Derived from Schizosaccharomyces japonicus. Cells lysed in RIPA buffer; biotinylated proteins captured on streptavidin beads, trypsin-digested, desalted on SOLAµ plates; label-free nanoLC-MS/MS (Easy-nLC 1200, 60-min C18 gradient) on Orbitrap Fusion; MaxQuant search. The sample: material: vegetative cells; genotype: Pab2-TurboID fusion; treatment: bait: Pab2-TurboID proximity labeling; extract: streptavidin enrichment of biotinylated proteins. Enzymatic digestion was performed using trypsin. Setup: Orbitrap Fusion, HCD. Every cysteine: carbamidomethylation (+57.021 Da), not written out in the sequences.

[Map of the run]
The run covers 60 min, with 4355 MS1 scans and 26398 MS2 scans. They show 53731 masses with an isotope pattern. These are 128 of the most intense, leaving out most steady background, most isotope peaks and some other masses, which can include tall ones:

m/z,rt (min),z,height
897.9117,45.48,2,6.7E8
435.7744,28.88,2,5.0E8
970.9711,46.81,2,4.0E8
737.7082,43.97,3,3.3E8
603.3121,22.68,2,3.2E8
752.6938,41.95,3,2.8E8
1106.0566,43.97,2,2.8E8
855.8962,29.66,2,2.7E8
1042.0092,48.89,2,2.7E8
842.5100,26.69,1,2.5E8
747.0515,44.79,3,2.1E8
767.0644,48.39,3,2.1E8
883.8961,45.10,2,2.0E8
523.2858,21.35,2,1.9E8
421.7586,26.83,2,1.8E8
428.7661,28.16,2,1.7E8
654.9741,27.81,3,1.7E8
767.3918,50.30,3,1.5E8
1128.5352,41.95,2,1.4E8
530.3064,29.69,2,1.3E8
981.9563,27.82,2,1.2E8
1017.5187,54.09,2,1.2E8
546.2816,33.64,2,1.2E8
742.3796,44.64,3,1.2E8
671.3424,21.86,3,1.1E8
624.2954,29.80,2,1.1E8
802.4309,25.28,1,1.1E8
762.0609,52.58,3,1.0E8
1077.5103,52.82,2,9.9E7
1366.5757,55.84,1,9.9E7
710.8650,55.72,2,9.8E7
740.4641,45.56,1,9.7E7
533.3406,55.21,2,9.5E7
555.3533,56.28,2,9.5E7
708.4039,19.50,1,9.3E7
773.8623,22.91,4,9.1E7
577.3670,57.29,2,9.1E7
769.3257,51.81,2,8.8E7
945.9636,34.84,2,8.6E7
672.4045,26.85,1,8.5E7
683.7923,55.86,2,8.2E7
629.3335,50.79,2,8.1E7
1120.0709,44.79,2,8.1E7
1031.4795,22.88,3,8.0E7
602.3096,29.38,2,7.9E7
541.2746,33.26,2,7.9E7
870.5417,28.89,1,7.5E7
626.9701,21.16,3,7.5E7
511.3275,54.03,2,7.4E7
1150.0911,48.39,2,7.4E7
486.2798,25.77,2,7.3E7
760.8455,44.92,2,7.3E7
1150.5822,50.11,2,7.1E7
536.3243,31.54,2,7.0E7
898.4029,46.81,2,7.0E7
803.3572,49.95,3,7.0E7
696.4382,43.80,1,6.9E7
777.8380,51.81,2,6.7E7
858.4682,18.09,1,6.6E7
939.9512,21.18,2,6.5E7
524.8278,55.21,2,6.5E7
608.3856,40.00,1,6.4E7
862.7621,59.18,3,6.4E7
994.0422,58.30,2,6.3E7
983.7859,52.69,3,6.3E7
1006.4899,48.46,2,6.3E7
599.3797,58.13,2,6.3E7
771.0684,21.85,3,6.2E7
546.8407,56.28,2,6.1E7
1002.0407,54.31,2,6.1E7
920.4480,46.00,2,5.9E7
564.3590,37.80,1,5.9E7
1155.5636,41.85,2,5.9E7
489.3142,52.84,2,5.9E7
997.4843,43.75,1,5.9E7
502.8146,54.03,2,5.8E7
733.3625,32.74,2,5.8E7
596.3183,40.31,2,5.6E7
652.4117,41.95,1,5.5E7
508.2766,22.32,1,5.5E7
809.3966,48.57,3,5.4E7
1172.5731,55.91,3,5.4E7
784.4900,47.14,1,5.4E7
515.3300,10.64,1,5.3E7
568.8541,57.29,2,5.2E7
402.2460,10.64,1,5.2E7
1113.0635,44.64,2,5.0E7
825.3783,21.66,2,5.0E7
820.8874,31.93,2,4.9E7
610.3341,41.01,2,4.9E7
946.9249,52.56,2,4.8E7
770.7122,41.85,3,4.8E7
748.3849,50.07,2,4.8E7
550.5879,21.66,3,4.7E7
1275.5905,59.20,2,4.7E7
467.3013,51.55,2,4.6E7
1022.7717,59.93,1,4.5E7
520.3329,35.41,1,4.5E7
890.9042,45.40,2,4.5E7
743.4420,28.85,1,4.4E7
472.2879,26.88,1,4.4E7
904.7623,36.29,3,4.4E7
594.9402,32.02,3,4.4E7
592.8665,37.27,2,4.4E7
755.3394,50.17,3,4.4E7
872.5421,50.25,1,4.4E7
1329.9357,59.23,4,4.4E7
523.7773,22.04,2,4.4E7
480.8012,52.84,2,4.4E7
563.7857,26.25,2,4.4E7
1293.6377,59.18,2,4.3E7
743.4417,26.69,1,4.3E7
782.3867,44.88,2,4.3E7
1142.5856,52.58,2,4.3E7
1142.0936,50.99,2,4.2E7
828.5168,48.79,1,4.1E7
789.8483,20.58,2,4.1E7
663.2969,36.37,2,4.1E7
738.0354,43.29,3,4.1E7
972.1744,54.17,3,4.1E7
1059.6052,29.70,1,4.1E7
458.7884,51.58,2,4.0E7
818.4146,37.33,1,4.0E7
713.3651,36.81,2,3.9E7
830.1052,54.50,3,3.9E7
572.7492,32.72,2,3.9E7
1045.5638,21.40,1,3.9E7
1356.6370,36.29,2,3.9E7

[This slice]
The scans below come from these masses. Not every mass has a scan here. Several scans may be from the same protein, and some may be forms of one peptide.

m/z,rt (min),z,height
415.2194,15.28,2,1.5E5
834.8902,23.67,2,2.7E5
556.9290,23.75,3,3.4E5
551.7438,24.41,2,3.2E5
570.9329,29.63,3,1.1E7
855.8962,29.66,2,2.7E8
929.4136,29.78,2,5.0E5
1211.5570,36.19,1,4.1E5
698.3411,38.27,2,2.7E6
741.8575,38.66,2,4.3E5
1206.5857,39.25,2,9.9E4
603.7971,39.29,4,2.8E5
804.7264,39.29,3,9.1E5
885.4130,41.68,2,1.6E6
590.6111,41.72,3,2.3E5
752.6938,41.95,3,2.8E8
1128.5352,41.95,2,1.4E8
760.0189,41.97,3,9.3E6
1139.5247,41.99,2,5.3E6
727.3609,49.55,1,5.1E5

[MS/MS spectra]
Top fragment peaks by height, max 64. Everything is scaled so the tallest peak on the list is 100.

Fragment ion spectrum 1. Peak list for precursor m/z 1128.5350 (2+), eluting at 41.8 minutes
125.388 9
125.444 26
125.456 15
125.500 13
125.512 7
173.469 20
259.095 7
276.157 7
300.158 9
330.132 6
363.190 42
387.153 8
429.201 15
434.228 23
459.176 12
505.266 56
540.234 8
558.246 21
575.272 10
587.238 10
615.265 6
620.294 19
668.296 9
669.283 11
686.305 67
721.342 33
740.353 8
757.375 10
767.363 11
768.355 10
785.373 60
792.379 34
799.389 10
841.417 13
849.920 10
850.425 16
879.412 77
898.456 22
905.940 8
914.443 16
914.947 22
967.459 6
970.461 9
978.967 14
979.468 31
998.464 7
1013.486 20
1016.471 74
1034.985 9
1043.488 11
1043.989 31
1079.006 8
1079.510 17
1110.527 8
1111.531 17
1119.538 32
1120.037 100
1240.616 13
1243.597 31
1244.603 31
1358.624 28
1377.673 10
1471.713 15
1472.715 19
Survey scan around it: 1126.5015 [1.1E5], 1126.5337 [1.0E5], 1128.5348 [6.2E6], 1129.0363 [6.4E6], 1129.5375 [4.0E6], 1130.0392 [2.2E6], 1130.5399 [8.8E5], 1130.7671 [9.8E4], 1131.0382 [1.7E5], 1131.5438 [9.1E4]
Top hit: VAEEEQVLDNLHSATDAASEK - 0.99
Fragment matches: 276.157 y2, 363.190 y3, 434.228 y4, 505.266 y5, 620.294 y6, 721.342 y7, 792.379 y8, 879.412 y9, 1016.471 y10, 1243.597 y12, 1358.624 y13, 1471.713 y14, 849.920 y16(2+), 914.443 y17(2+), 978.967 y18(2+), 1043.488 y19(2+), 1079.006 y20(2+), 300.158 b3, 429.201 b4, 558.246 b5, 686.305 b6, 785.373 b7, 898.456 b8, 1013.486 b9, 1240.616 b11, 1377.673 b12, 998.464 y10-H2O, 841.417 y16-NH3(2+), 905.940 y17-NH3(2+), 970.461 y18-NH3(2+), 1034.985 y19-NH3(2+), 540.234 b5-H2O, 668.296 b6-H2O, 669.283 b6-NH3, 767.363 b7-H2O, 757.375 a7, 1119.538 precursor-H2O(2+), 1120.037 precursor-NH3(2+), 259.095 int. EE, 330.132 int. AEE, 387.153 int. EEQ, 459.176 int. AEEE, 850.425 y16(2+) iso1, 914.947 y17(2+) iso1, 979.468 y18(2+) iso1, 1079.510 y20(2+) iso1, 1244.603 y12 iso1, 1472.715 y14 iso1

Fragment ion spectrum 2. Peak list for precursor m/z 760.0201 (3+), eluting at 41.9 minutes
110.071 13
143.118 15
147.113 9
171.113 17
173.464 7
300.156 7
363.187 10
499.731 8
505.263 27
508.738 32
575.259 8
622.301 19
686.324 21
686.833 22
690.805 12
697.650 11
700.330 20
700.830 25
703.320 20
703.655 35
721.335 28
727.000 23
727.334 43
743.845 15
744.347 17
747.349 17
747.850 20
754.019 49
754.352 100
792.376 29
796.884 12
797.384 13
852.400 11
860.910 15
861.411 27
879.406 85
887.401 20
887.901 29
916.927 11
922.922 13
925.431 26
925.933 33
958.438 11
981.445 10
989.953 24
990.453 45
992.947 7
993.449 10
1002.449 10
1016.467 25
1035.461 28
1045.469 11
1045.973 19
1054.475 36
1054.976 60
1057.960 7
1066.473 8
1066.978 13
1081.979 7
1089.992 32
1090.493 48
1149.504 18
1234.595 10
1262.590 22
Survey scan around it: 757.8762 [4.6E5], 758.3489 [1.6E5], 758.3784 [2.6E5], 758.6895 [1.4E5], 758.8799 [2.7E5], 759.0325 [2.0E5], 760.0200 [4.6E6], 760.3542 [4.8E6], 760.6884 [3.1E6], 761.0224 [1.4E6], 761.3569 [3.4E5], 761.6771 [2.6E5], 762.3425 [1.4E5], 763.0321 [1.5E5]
Relative to scan 1, the neutral mass is about 21.98 Da heavier. Shared peaks include that scan's b3, y3, y5, y7, y8, y9 and y10. Moved by the same mass, divided by the ion's charge: scan 1's b9 to 1035.461, b11 to 1262.590, y16(2+) to 860.910, y17(2+) to 925.431, y18(2+) to 989.953.
Top hit: VAEEEQVLDNLHSATDAASEK + a sodium ion in place of a proton (+21.982 Da) (site open) - 0.90
Fragment matches: 147.113 y1, 363.187 y3, 505.263 y5, 721.335 y7, 792.376 y8, 879.406 y9, 1016.467 y10, 508.738 y10(2+), 622.301 y12(2+), 690.805 y13(2+), 747.349 y14(2+), 796.884 y15(2+), 860.910 y16(2+), 925.431 y17(2+), 989.953 y18(2+), 1054.475 y19(2+), 703.320 y19(3+), 1089.992 y20(2+), 727.000 y20(3+), 171.113 b2, 300.156 b3, 1035.461 b9, 1149.504 b10, 1262.590 b11, 700.330 b12(2+), 743.845 b13(2+), 887.401 b16(2+), 922.922 b17(2+), 958.438 b18(2+), 1066.473 b20(2+), 499.731 y10-H2O(2+), 852.400 y16-NH3(2+), 916.927 y17-NH3(2+), 981.445 y18-NH3(2+), 1045.469 y19-H2O(2+), 992.947 b19-H2O(2+), 993.449 b19-NH3(2+), 1057.960 b20-NH3(2+), 143.118 a2, 1234.595 a11, 754.019 precursor-H2O(3+), 754.352 precursor-NH3(3+), 110.071 immonium H, 700.830 b12(2+) iso1, 703.655 y19(3+) iso1, 727.334 y20(3+) iso1, 744.347 b13(2+) iso1, 747.850 y14(2+) iso1, 797.384 y15(2+) iso1, 861.411 y16(2+) iso1, 887.901 b16(2+) iso1, 925.933 y17(2+) iso1, 990.453 y18(2+) iso1, 1045.973 y19-H2O(2+) iso1, 1054.976 y19(2+) iso1, 1066.978 b20(2+) iso1, 1090.493 y20(2+) iso1

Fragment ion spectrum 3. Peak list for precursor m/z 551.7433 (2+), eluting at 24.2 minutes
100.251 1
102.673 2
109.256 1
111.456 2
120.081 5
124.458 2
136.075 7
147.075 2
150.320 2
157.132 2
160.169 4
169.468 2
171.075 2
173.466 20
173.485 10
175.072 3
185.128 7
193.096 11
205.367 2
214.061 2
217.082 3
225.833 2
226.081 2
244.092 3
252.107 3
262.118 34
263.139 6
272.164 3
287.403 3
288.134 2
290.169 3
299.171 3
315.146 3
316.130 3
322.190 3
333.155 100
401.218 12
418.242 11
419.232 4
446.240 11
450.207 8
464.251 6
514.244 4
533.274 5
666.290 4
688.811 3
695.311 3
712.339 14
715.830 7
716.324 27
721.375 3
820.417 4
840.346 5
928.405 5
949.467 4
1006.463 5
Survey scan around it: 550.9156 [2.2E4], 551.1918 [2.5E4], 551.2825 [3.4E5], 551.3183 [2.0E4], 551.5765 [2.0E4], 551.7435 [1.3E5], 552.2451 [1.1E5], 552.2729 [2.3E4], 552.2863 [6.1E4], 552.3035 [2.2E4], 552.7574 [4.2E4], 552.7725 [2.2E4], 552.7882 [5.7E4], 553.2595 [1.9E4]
Top hit: SSSEPTHNPF - 0.60; or another sequence or form - 0.40
Fragment matches: 263.139 y2, 514.244 y4, 712.339 y6, 928.405 y8, 175.072 b2, 840.346 b8, 695.311 y6-NH3, 244.092 b3-H2O, 147.075 a2, 120.081 immonium F

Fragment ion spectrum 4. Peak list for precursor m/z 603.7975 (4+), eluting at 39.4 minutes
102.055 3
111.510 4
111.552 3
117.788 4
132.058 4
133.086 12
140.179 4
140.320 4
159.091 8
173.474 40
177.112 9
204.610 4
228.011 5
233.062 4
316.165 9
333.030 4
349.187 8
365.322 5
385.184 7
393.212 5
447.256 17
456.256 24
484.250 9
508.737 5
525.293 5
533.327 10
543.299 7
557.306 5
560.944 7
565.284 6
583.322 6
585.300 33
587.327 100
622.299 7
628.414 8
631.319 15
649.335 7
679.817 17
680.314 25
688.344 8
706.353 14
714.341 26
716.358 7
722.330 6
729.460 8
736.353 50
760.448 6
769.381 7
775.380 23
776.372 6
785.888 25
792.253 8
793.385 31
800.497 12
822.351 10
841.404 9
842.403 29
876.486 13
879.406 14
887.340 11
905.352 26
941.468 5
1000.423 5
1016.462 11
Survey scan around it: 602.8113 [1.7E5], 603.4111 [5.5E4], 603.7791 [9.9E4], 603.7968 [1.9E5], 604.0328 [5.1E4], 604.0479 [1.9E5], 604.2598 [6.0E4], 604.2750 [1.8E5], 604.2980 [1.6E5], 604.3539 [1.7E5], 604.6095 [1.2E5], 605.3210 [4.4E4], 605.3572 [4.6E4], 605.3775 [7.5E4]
Compared with scan 1, the neutral mass is about 156.11 Da heavier. The peaks in common include that scan's y9 and y10. Moved by the same mass: that scan's b3 to 456.256 (b4 here), b4 to 585.300 (b5 here), b5 to 714.341 (b6 here), b6 to 842.403 (b7 here), b7 to 941.468 (b8 here).
Top hit: RVAEEEQVLDNLHSATDAASEK - 0.90
Fragment matches: 879.406 y9, 1016.462 y10, 508.737 y10(2+), 565.284 y11(2+), 622.299 y12(2+), 679.817 y13(2+), 736.353 y14(2+), 785.888 y15(2+), 456.256 b4, 585.300 b5, 714.341 b6, 842.403 b7, 941.468 b8, 841.404 y16-NH3(2+), 557.306 a5, 102.055 immonium E, 680.314 y13(2+) iso1

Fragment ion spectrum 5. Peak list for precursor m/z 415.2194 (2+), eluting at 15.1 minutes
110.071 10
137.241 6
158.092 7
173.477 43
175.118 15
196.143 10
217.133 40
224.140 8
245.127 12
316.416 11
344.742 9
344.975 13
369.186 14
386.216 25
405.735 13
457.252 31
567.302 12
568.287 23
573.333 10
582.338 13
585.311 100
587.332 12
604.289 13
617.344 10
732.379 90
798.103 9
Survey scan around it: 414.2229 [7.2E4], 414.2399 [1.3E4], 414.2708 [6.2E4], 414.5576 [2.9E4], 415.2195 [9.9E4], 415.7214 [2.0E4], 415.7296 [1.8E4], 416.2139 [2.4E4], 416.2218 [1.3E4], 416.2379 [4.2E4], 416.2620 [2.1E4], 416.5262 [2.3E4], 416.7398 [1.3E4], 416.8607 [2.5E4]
Top hit: PFQAPNR - 0.99
Fragment matches: 175.118 y1, 386.216 y3, 457.252 y4, 585.311 y5, 732.379 y6, 245.127 b2, 158.092 y1-NH3, 369.186 y3-NH3, 568.287 y5-NH3, 217.133 a2

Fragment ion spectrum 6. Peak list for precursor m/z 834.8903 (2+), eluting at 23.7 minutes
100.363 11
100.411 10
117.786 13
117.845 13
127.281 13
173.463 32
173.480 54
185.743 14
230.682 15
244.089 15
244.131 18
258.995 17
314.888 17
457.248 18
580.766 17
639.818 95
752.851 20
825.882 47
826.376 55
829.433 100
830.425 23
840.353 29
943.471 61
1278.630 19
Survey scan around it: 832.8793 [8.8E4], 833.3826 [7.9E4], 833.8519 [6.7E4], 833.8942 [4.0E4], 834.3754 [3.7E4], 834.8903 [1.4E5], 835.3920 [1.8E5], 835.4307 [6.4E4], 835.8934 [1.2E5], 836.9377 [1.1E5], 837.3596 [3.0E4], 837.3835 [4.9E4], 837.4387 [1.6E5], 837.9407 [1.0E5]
Top hit: SSSEPTHNPFQAPNR - 0.90
Fragment matches: 457.248 y4, 829.433 y7, 943.471 y8, 1278.630 y11, 639.818 y11(2+), 840.353 b8, 244.089 b3-H2O, 825.882 precursor-H2O(2+), 826.376 precursor-NH3(2+)

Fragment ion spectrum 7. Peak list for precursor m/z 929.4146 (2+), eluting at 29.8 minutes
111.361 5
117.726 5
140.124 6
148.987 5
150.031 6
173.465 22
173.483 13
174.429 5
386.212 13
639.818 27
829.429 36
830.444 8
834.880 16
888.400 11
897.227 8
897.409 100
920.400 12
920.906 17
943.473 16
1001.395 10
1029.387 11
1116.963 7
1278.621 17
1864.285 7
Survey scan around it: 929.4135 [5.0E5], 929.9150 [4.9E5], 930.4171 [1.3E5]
Against scan 6, this peptide measures about 189.05 Da heavier. The peaks in common include scan 6's y7, y8, y11 and y11(2+). Shifted by that mass: scan 6's b8 to 1029.387 (b9 here).
Top hit: [Acetyl]-M[Oxidation]SSSEPTHNPFQAPNR - 0.90
Fragment matches: 386.212 y3, 829.429 y7, 943.473 y8, 1278.621 y11, 639.818 y11(2+), 834.880 y15(2+), 1029.387 b9, 1001.395 a9, 897.409 precursor-CH4SO(2+), 920.400 precursor-H2O(2+), 920.906 precursor-NH3(2+)

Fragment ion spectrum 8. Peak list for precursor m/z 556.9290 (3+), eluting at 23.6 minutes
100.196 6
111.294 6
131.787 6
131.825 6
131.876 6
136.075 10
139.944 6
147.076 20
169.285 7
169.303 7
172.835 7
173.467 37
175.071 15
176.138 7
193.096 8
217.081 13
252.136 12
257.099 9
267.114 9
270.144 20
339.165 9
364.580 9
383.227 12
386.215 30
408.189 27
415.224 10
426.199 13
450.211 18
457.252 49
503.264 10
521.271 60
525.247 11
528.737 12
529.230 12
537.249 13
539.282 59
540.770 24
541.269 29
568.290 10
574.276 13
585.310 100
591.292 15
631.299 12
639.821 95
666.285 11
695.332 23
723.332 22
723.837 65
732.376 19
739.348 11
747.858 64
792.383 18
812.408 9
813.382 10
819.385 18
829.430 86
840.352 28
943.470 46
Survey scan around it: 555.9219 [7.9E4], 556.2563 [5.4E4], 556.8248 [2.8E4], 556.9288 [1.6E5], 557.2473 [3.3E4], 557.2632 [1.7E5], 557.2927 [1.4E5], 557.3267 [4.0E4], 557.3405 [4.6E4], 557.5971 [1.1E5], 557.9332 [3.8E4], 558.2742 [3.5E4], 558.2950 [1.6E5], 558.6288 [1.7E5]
The same neutral mass as scan 6, at another charge and at about the same time. Shared peaks include scan 6's b8, y4, y7, y8 and y11(2+).
Top hit: SSSEPTHNPFQAPNR - 0.99
Fragment matches: 386.215 y3, 457.252 y4, 585.310 y5, 732.376 y6, 829.430 y7, 415.224 y7(2+), 943.470 y8, 540.770 y9(2+), 591.292 y10(2+), 639.821 y11(2+), 747.858 y13(2+), 175.071 b2, 840.352 b8, 568.290 y5-NH3, 812.408 y7-NH3, 695.332 y12-H2O(2+), 739.348 y13-NH3(2+), 147.076 a2, 217.081 int. SE, 450.211 int. PTHN, 541.269 y9(2+) iso1

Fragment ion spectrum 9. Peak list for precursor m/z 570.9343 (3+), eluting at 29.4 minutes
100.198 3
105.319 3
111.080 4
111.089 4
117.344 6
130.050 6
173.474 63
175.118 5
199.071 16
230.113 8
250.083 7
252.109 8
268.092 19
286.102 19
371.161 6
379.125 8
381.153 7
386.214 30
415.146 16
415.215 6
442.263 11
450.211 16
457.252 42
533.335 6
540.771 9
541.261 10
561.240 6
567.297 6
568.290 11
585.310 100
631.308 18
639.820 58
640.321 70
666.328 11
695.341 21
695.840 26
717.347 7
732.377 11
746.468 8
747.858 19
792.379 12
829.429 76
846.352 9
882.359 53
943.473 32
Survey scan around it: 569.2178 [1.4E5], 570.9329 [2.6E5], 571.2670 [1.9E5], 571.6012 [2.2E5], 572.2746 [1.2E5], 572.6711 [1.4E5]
Against scan 6, this peptide measures about 42.02 Da heavier. Recurring here: scan 6's y4, y7, y8 and y11(2+). Moved by the same mass: that scan's b8 to 882.359.
Top hit: [Acetyl]-SSSEPTHNPFQAPNR - 0.99
Fragment matches: 175.118 y1, 386.214 y3, 457.252 y4, 585.310 y5, 732.377 y6, 829.429 y7, 415.215 y7(2+), 943.473 y8, 540.771 y9(2+), 639.820 y11(2+), 747.858 y13(2+), 130.050 b1, 882.359 b8, 631.308 y11-NH3(2+), 695.341 y12-H2O(2+), 199.071 b2-H2O, 286.102 b3-H2O, 415.146 b4-H2O, 252.109 int. HN, 450.211 int. PTHN, 640.321 y11(2+) iso1, 695.840 y12-H2O(2+) iso1

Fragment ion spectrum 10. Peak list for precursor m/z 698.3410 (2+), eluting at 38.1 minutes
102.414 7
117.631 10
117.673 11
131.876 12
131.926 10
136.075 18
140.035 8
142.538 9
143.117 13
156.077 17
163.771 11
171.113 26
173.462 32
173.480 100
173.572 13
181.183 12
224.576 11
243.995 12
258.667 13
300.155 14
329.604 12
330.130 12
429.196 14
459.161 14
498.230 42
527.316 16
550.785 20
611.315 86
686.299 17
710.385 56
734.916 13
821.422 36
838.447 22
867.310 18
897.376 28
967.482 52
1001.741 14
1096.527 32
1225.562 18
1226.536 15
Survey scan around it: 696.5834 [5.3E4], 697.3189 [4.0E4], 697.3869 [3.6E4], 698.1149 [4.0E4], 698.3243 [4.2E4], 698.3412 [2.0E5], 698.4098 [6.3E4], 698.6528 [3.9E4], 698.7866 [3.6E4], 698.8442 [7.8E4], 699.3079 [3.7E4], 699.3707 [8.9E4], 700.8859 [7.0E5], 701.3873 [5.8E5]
Relative to scan 1, the neutral mass is about 860.39 Da lighter. Shared peaks include that scan's b3, b4 and b6. Moved by the same mass: that scan's y13 to 498.230 (y4 here), y14 to 611.315 (y5 here).
Top hit: VAEEEQVLDNLH - 0.99
Fragment matches: 156.077 y1, 498.230 y4, 611.315 y5, 710.385 y6, 838.447 y7, 967.482 y8, 1096.527 y9, 1225.562 y10, 171.113 b2, 300.155 b3, 429.196 b4, 686.299 b6, 821.422 y7-NH3, 143.117 a2, 330.130 int. AEE

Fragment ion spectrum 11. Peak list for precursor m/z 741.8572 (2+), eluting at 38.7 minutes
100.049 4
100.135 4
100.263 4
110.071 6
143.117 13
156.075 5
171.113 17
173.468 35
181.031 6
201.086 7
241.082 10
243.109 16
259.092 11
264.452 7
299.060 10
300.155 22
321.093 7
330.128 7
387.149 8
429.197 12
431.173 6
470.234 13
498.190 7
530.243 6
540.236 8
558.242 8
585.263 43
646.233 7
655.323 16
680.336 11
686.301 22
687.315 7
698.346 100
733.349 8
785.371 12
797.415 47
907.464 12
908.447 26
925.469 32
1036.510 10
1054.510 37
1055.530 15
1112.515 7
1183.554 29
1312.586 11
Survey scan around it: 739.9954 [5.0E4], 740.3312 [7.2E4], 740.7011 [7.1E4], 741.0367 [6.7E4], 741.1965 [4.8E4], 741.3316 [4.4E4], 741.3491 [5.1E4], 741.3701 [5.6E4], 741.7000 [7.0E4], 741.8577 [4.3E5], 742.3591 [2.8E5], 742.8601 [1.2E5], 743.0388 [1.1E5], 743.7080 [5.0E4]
Against scan 10, this peptide measures about 87.03 Da heavier. The peaks in common include that scan's b2, b3, b4 and b6. Shifted by that mass: that scan's y1 to 243.109 (y2 here), y4 to 585.263 (y5 here), y5 to 698.346 (y6 here), y6 to 797.415 (y7 here), y7 to 925.469 (y8 here).
Top hit: VAEEEQVLDNLHS - 0.99
Fragment matches: 243.109 y2, 470.234 y4, 585.263 y5, 698.346 y6, 797.415 y7, 925.469 y8, 1054.510 y9, 1183.554 y10, 1312.586 y11, 171.113 b2, 300.155 b3, 429.197 b4, 558.242 b5, 686.301 b6, 785.371 b7, 680.336 y6-H2O, 907.464 y8-H2O, 908.447 y8-NH3, 1036.510 y9-H2O, 540.236 b5-H2O, 143.117 a2, 530.243 a5, 733.349 precursor-NH3(2+), 201.086 int. AE, 241.082 int. EE-H2O, 259.092 int. EE, 330.128 int. AEE, 387.149 int. EEQ, 110.071 immonium H

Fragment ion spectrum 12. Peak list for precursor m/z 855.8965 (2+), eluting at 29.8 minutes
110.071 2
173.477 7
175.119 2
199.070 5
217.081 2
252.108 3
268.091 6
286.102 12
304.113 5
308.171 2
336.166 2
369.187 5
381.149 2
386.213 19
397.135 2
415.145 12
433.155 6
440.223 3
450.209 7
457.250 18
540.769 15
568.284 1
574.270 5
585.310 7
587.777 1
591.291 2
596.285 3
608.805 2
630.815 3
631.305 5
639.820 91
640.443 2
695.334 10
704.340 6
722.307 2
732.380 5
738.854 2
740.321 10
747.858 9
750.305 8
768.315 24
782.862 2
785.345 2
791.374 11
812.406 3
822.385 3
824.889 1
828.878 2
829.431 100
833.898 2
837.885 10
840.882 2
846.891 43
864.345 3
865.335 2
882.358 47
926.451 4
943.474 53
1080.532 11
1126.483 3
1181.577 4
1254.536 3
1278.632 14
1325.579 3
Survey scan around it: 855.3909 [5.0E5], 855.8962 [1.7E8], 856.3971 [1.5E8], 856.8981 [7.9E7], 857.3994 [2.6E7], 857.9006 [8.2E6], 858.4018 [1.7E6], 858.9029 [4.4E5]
Same neutral mass as scan 9, in a different charge state and at about the same time. Recurring here: scan 9's y4, y5, y6, y7, y8, y9(2+), y11(2+) and y13(2+).
Top hit: [Acetyl]-SSSEPTHNPFQAPNR - 0.99
Fragment matches: 175.119 y1, 386.213 y3, 457.250 y4, 585.310 y5, 732.380 y6, 829.431 y7, 943.474 y8, 1080.532 y9, 540.769 y9(2+), 1181.577 y10, 591.291 y10(2+), 1278.632 y11, 639.820 y11(2+), 704.340 y12(2+), 747.858 y13(2+), 791.374 y14(2+), 217.081 b2, 304.113 b3, 433.155 b4, 768.315 b7, 882.358 b8, 1126.483 b10, 1254.536 b11, 1325.579 b12, 369.187 y3-NH3, 440.223 y4-NH3, 568.284 y5-NH3, 812.406 y7-NH3, 926.451 y8-NH3, 630.815 y11-H2O(2+), 631.305 y11-NH3(2+), 695.334 y12-H2O(2+), 738.854 y13-H2O(2+), 782.862 y14-NH3(2+), 199.070 b2-H2O, 286.102 b3-H2O, 415.145 b4-H2O, 750.305 b7-H2O, 864.345 b8-H2O, 865.335 b8-NH3, 740.321 a7, 846.891 precursor-H2O(2+), 252.108 int. HN, 336.166 int. PTH, 450.209 int. PTHN, 110.071 immonium H

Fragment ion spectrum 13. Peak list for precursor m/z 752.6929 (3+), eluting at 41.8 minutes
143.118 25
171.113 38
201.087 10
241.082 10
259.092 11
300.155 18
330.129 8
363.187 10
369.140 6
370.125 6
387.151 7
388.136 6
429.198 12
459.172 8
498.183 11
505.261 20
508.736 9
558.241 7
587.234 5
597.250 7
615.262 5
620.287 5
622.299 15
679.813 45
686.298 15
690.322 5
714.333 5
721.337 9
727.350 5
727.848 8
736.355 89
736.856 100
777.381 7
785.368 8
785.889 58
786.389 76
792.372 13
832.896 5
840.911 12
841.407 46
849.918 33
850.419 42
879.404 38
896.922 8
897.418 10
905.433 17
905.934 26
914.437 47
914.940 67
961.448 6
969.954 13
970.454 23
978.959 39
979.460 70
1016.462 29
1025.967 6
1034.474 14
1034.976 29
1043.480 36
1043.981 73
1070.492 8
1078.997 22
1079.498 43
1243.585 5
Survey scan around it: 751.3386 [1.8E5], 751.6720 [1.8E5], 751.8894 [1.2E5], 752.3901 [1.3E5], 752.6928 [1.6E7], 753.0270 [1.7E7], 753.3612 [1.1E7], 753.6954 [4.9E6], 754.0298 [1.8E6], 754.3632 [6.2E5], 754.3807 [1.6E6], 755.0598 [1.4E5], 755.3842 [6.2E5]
Same neutral mass as scan 1, in a different charge state and at about the same time. Recurring here: that scan's y9, y10, y12, y16(2+), y17(2+), y18(2+), y19(2+) and y20(2+).
Top hit: VAEEEQVLDNLHSATDAASEK - 0.99
Fragment matches: 363.187 y3, 505.261 y5, 620.287 y6, 721.337 y7, 792.372 y8, 879.404 y9, 1016.462 y10, 508.736 y10(2+), 1243.585 y12, 622.299 y12(2+), 679.813 y13(2+), 736.355 y14(2+), 785.889 y15(2+), 849.918 y16(2+), 914.437 y17(2+), 978.959 y18(2+), 1043.480 y19(2+), 1078.997 y20(2+), 171.113 b2, 300.155 b3, 429.198 b4, 558.241 b5, 686.298 b6, 785.368 b7, 727.350 y14-H2O(2+), 777.381 y15-NH3(2+), 840.911 y16-H2O(2+), 841.407 y16-NH3(2+), 905.433 y17-H2O(2+), 969.954 y18-H2O(2+), 970.454 y18-NH3(2+), 1034.474 y19-H2O(2+), 1034.976 y19-NH3(2+), 1070.492 y20-NH3(2+), 143.118 a2, 201.087 int. AE, 241.082 int. EE-H2O, 259.092 int. EE, 330.129 int. AEE, 369.140 int. EEQ-H2O, 370.125 int. EEE-H2O, 387.151 int. EEQ, 388.136 int. EEE, 459.172 int. AEEE, 727.848 y14-H2O(2+) iso1, 736.856 y14(2+) iso1, 786.389 y15(2+) iso1, 850.419 y16(2+) iso1, 905.934 y17-H2O(2+) iso1, 914.940 y17(2+) iso1, 979.460 y18(2+) iso1, 1043.981 y19(2+) iso1, 1079.498 y20(2+) iso1

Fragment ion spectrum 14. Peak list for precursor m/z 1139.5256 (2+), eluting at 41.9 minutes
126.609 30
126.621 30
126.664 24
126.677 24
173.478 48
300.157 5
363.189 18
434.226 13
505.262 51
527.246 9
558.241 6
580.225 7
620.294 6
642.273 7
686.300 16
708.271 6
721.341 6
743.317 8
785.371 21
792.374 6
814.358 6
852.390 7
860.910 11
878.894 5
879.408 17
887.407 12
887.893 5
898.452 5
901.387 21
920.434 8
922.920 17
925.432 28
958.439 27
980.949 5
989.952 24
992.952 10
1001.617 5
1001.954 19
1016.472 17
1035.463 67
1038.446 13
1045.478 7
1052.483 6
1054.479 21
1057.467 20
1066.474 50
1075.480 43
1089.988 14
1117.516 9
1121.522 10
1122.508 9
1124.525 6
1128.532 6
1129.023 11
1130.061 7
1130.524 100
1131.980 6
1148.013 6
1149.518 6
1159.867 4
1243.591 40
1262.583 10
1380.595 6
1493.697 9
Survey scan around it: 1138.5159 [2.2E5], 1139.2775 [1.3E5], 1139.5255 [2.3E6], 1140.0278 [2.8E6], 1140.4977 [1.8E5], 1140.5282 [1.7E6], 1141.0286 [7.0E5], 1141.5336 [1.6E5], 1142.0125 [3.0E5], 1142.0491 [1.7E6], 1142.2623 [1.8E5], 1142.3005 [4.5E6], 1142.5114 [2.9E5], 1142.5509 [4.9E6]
The same neutral mass as scan 2, in a different charge state and at about the same time. Shared peaks include scan 2's y8, y9, y10, y16(2+), y17(2+), y18(2+), y19(2+) and y20(2+).
Top hit: VAEEEQVLDNLHSATDAASEK with a sodium ion in place of a proton (+21.982 Da) (unlocalised) - 0.90
Fragment matches: 363.189 y3, 434.226 y4, 505.262 y5, 620.294 y6, 721.341 y7, 792.374 y8, 879.408 y9, 1016.472 y10, 1243.591 y12, 1380.595 y13, 1493.697 y14, 860.910 y16(2+), 925.432 y17(2+), 989.952 y18(2+), 1054.479 y19(2+), 1089.988 y20(2+), 300.157 b3, 558.241 b5, 686.300 b6, 785.371 b7, 898.452 b8, 1035.463 b9, 1149.518 b10, 1262.583 b11, 887.407 b16(2+), 922.920 b17(2+), 958.439 b18(2+), 1001.954 b19(2+), 1066.474 b20(2+), 852.390 y16-NH3(2+), 980.949 y18-H2O(2+), 1045.478 y19-H2O(2+), 878.894 b16-NH3(2+), 992.952 b19-H2O(2+), 1057.467 b20-H2O(2+), 1130.524 precursor-H2O(2+)

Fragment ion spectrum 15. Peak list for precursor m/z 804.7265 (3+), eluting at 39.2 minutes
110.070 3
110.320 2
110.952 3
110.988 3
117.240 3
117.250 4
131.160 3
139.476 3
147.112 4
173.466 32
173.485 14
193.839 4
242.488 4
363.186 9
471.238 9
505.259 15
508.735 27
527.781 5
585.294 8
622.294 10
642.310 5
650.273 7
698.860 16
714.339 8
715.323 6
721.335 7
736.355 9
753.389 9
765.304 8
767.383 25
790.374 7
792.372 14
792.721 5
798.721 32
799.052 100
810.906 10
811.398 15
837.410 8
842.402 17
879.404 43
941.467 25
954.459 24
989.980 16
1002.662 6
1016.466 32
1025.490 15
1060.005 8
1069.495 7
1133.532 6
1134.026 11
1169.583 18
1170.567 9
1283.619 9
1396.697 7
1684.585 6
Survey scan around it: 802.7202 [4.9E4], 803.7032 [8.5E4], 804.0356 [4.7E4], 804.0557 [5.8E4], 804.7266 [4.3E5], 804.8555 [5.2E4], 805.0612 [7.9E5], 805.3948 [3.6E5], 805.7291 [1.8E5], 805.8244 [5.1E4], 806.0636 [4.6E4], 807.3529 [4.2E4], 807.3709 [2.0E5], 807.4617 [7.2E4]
Same neutral mass as scan 4, at another charge and at about the same time. Shared peaks include that scan's b6, b7, b8, y9, y10, y10(2+), y12(2+) and y14(2+).
Top hit: RVAEEEQVLDNLHSATDAASEK - 0.99
Fragment matches: 147.112 y1, 363.186 y3, 505.259 y5, 721.335 y7, 792.372 y8, 879.404 y9, 1016.466 y10, 508.735 y10(2+), 622.294 y12(2+), 736.355 y14(2+), 585.294 b5, 714.339 b6, 842.402 b7, 941.467 b8, 471.238 b8(2+), 527.781 b9(2+), 1169.583 b10, 1283.619 b11, 642.310 b11(2+), 1396.697 b12, 698.860 b12(2+), 767.383 b13(2+), 810.906 b14(2+), 954.459 b17(2+), 989.980 b18(2+), 1025.490 b19(2+), 1133.532 b21(2+), 837.410 b15-H2O(2+), 1060.005 b20-H2O(2+), 798.721 precursor-H2O(3+), 799.052 precursor-NH3(3+), 110.070 immonium H, 1134.026 b21(2+) iso1

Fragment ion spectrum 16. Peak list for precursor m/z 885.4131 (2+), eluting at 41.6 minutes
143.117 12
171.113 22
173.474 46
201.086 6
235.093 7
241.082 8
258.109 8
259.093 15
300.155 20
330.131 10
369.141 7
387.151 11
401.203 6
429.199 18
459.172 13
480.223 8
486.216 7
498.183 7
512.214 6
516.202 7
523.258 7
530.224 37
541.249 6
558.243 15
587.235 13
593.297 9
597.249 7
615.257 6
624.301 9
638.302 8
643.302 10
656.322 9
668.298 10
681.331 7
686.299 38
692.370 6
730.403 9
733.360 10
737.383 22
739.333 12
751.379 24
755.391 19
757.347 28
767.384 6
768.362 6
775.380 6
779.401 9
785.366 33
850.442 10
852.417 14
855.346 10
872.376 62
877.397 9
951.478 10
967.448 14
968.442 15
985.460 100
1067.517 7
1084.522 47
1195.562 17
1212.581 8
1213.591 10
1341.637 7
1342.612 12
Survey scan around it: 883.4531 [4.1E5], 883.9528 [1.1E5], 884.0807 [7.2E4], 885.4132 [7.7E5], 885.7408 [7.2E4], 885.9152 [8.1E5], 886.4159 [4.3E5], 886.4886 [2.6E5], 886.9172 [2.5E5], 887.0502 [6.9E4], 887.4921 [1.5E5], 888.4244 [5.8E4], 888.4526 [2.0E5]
Relative to scan 11, the neutral mass is about 287.11 Da heavier. The peaks in common include that scan's b2, b3, b4, b5, b6 and b7. Moved by the same mass: scan 11's y2 to 530.224 (y5 here), y4 to 757.347 (y7 here), y5 to 872.376 (y8 here), y6 to 985.460 (y9 here), y7 to 1084.522 (y10 here).
Top hit: VAEEEQVLDNLHSATD - 0.99
Fragment matches: 235.093 y2, 530.224 y5, 643.302 y6, 757.347 y7, 872.376 y8, 985.460 y9, 1084.522 y10, 1212.581 y11, 1341.637 y12, 171.113 b2, 300.155 b3, 429.199 b4, 558.243 b5, 686.299 b6, 785.366 b7, 768.362 b14(2+), 512.214 y5-H2O, 739.333 y7-H2O, 855.346 y8-NH3, 967.448 y9-H2O, 968.442 y9-NH3, 1195.562 y11-NH3, 668.298 b6-H2O, 143.117 a2, 401.203 a4, 201.086 int. AE, 241.082 int. EE-H2O, 258.109 int. EQ, 259.093 int. EE, 330.131 int. AEE, 369.141 int. EEQ-H2O, 387.151 int. EEQ, 459.172 int. AEEE, 480.223 int. DNLH, 486.216 int. EEQV, 1213.591 y11 iso1

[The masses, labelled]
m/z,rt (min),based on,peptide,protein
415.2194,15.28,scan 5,PFQAPNR,rtn1
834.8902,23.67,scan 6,SSSEPTHNPFQAPNR,rtn1
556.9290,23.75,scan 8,SSSEPTHNPFQAPNR,rtn1
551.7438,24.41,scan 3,SSSEPTHNPF (uncertain),"rtn1, if the peptide is right"
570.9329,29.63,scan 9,[Acetyl]-SSSEPTHNPFQAPNR,rtn1
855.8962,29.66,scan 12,[Acetyl]-SSSEPTHNPFQAPNR,rtn1
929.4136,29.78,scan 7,[Acetyl]-M[Oxidation]SSSEPTHNPFQAPNR,rtn1
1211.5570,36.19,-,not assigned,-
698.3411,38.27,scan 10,VAEEEQVLDNLH,rtn1
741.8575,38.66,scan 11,VAEEEQVLDNLHS,rtn1
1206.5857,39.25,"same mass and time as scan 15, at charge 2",RVAEEEQVLDNLHSATDAASEK,rtn1
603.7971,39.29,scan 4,RVAEEEQVLDNLHSATDAASEK,rtn1
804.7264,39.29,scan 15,RVAEEEQVLDNLHSATDAASEK,rtn1
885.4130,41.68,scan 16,VAEEEQVLDNLHSATD,rtn1
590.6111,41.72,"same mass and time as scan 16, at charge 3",VAEEEQVLDNLHSATD,rtn1
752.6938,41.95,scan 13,VAEEEQVLDNLHSATDAASEK,rtn1
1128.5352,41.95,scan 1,VAEEEQVLDNLHSATDAASEK,rtn1
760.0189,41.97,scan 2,"VAEEEQVLDNLHSATDAASEK and a sodium ion in place of a proton (+21.982 Da), position not fixed by the fragments",rtn1
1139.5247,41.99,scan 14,VAEEEQVLDNLHSATDAASEK + a sodium ion in place of a proton (+21.982 Da) (site open),rtn1
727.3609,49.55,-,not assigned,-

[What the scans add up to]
- Scans 1, 2, 4, 5, 6, 7, 8, 9, 10, 11, 12, 13, 14, 15 and 16: 8 peptides of Reticulon-like protein (rtn1, B6JZ25). These scans cover residues 1-37 of its 425 residues. Scan 3 may belong here too.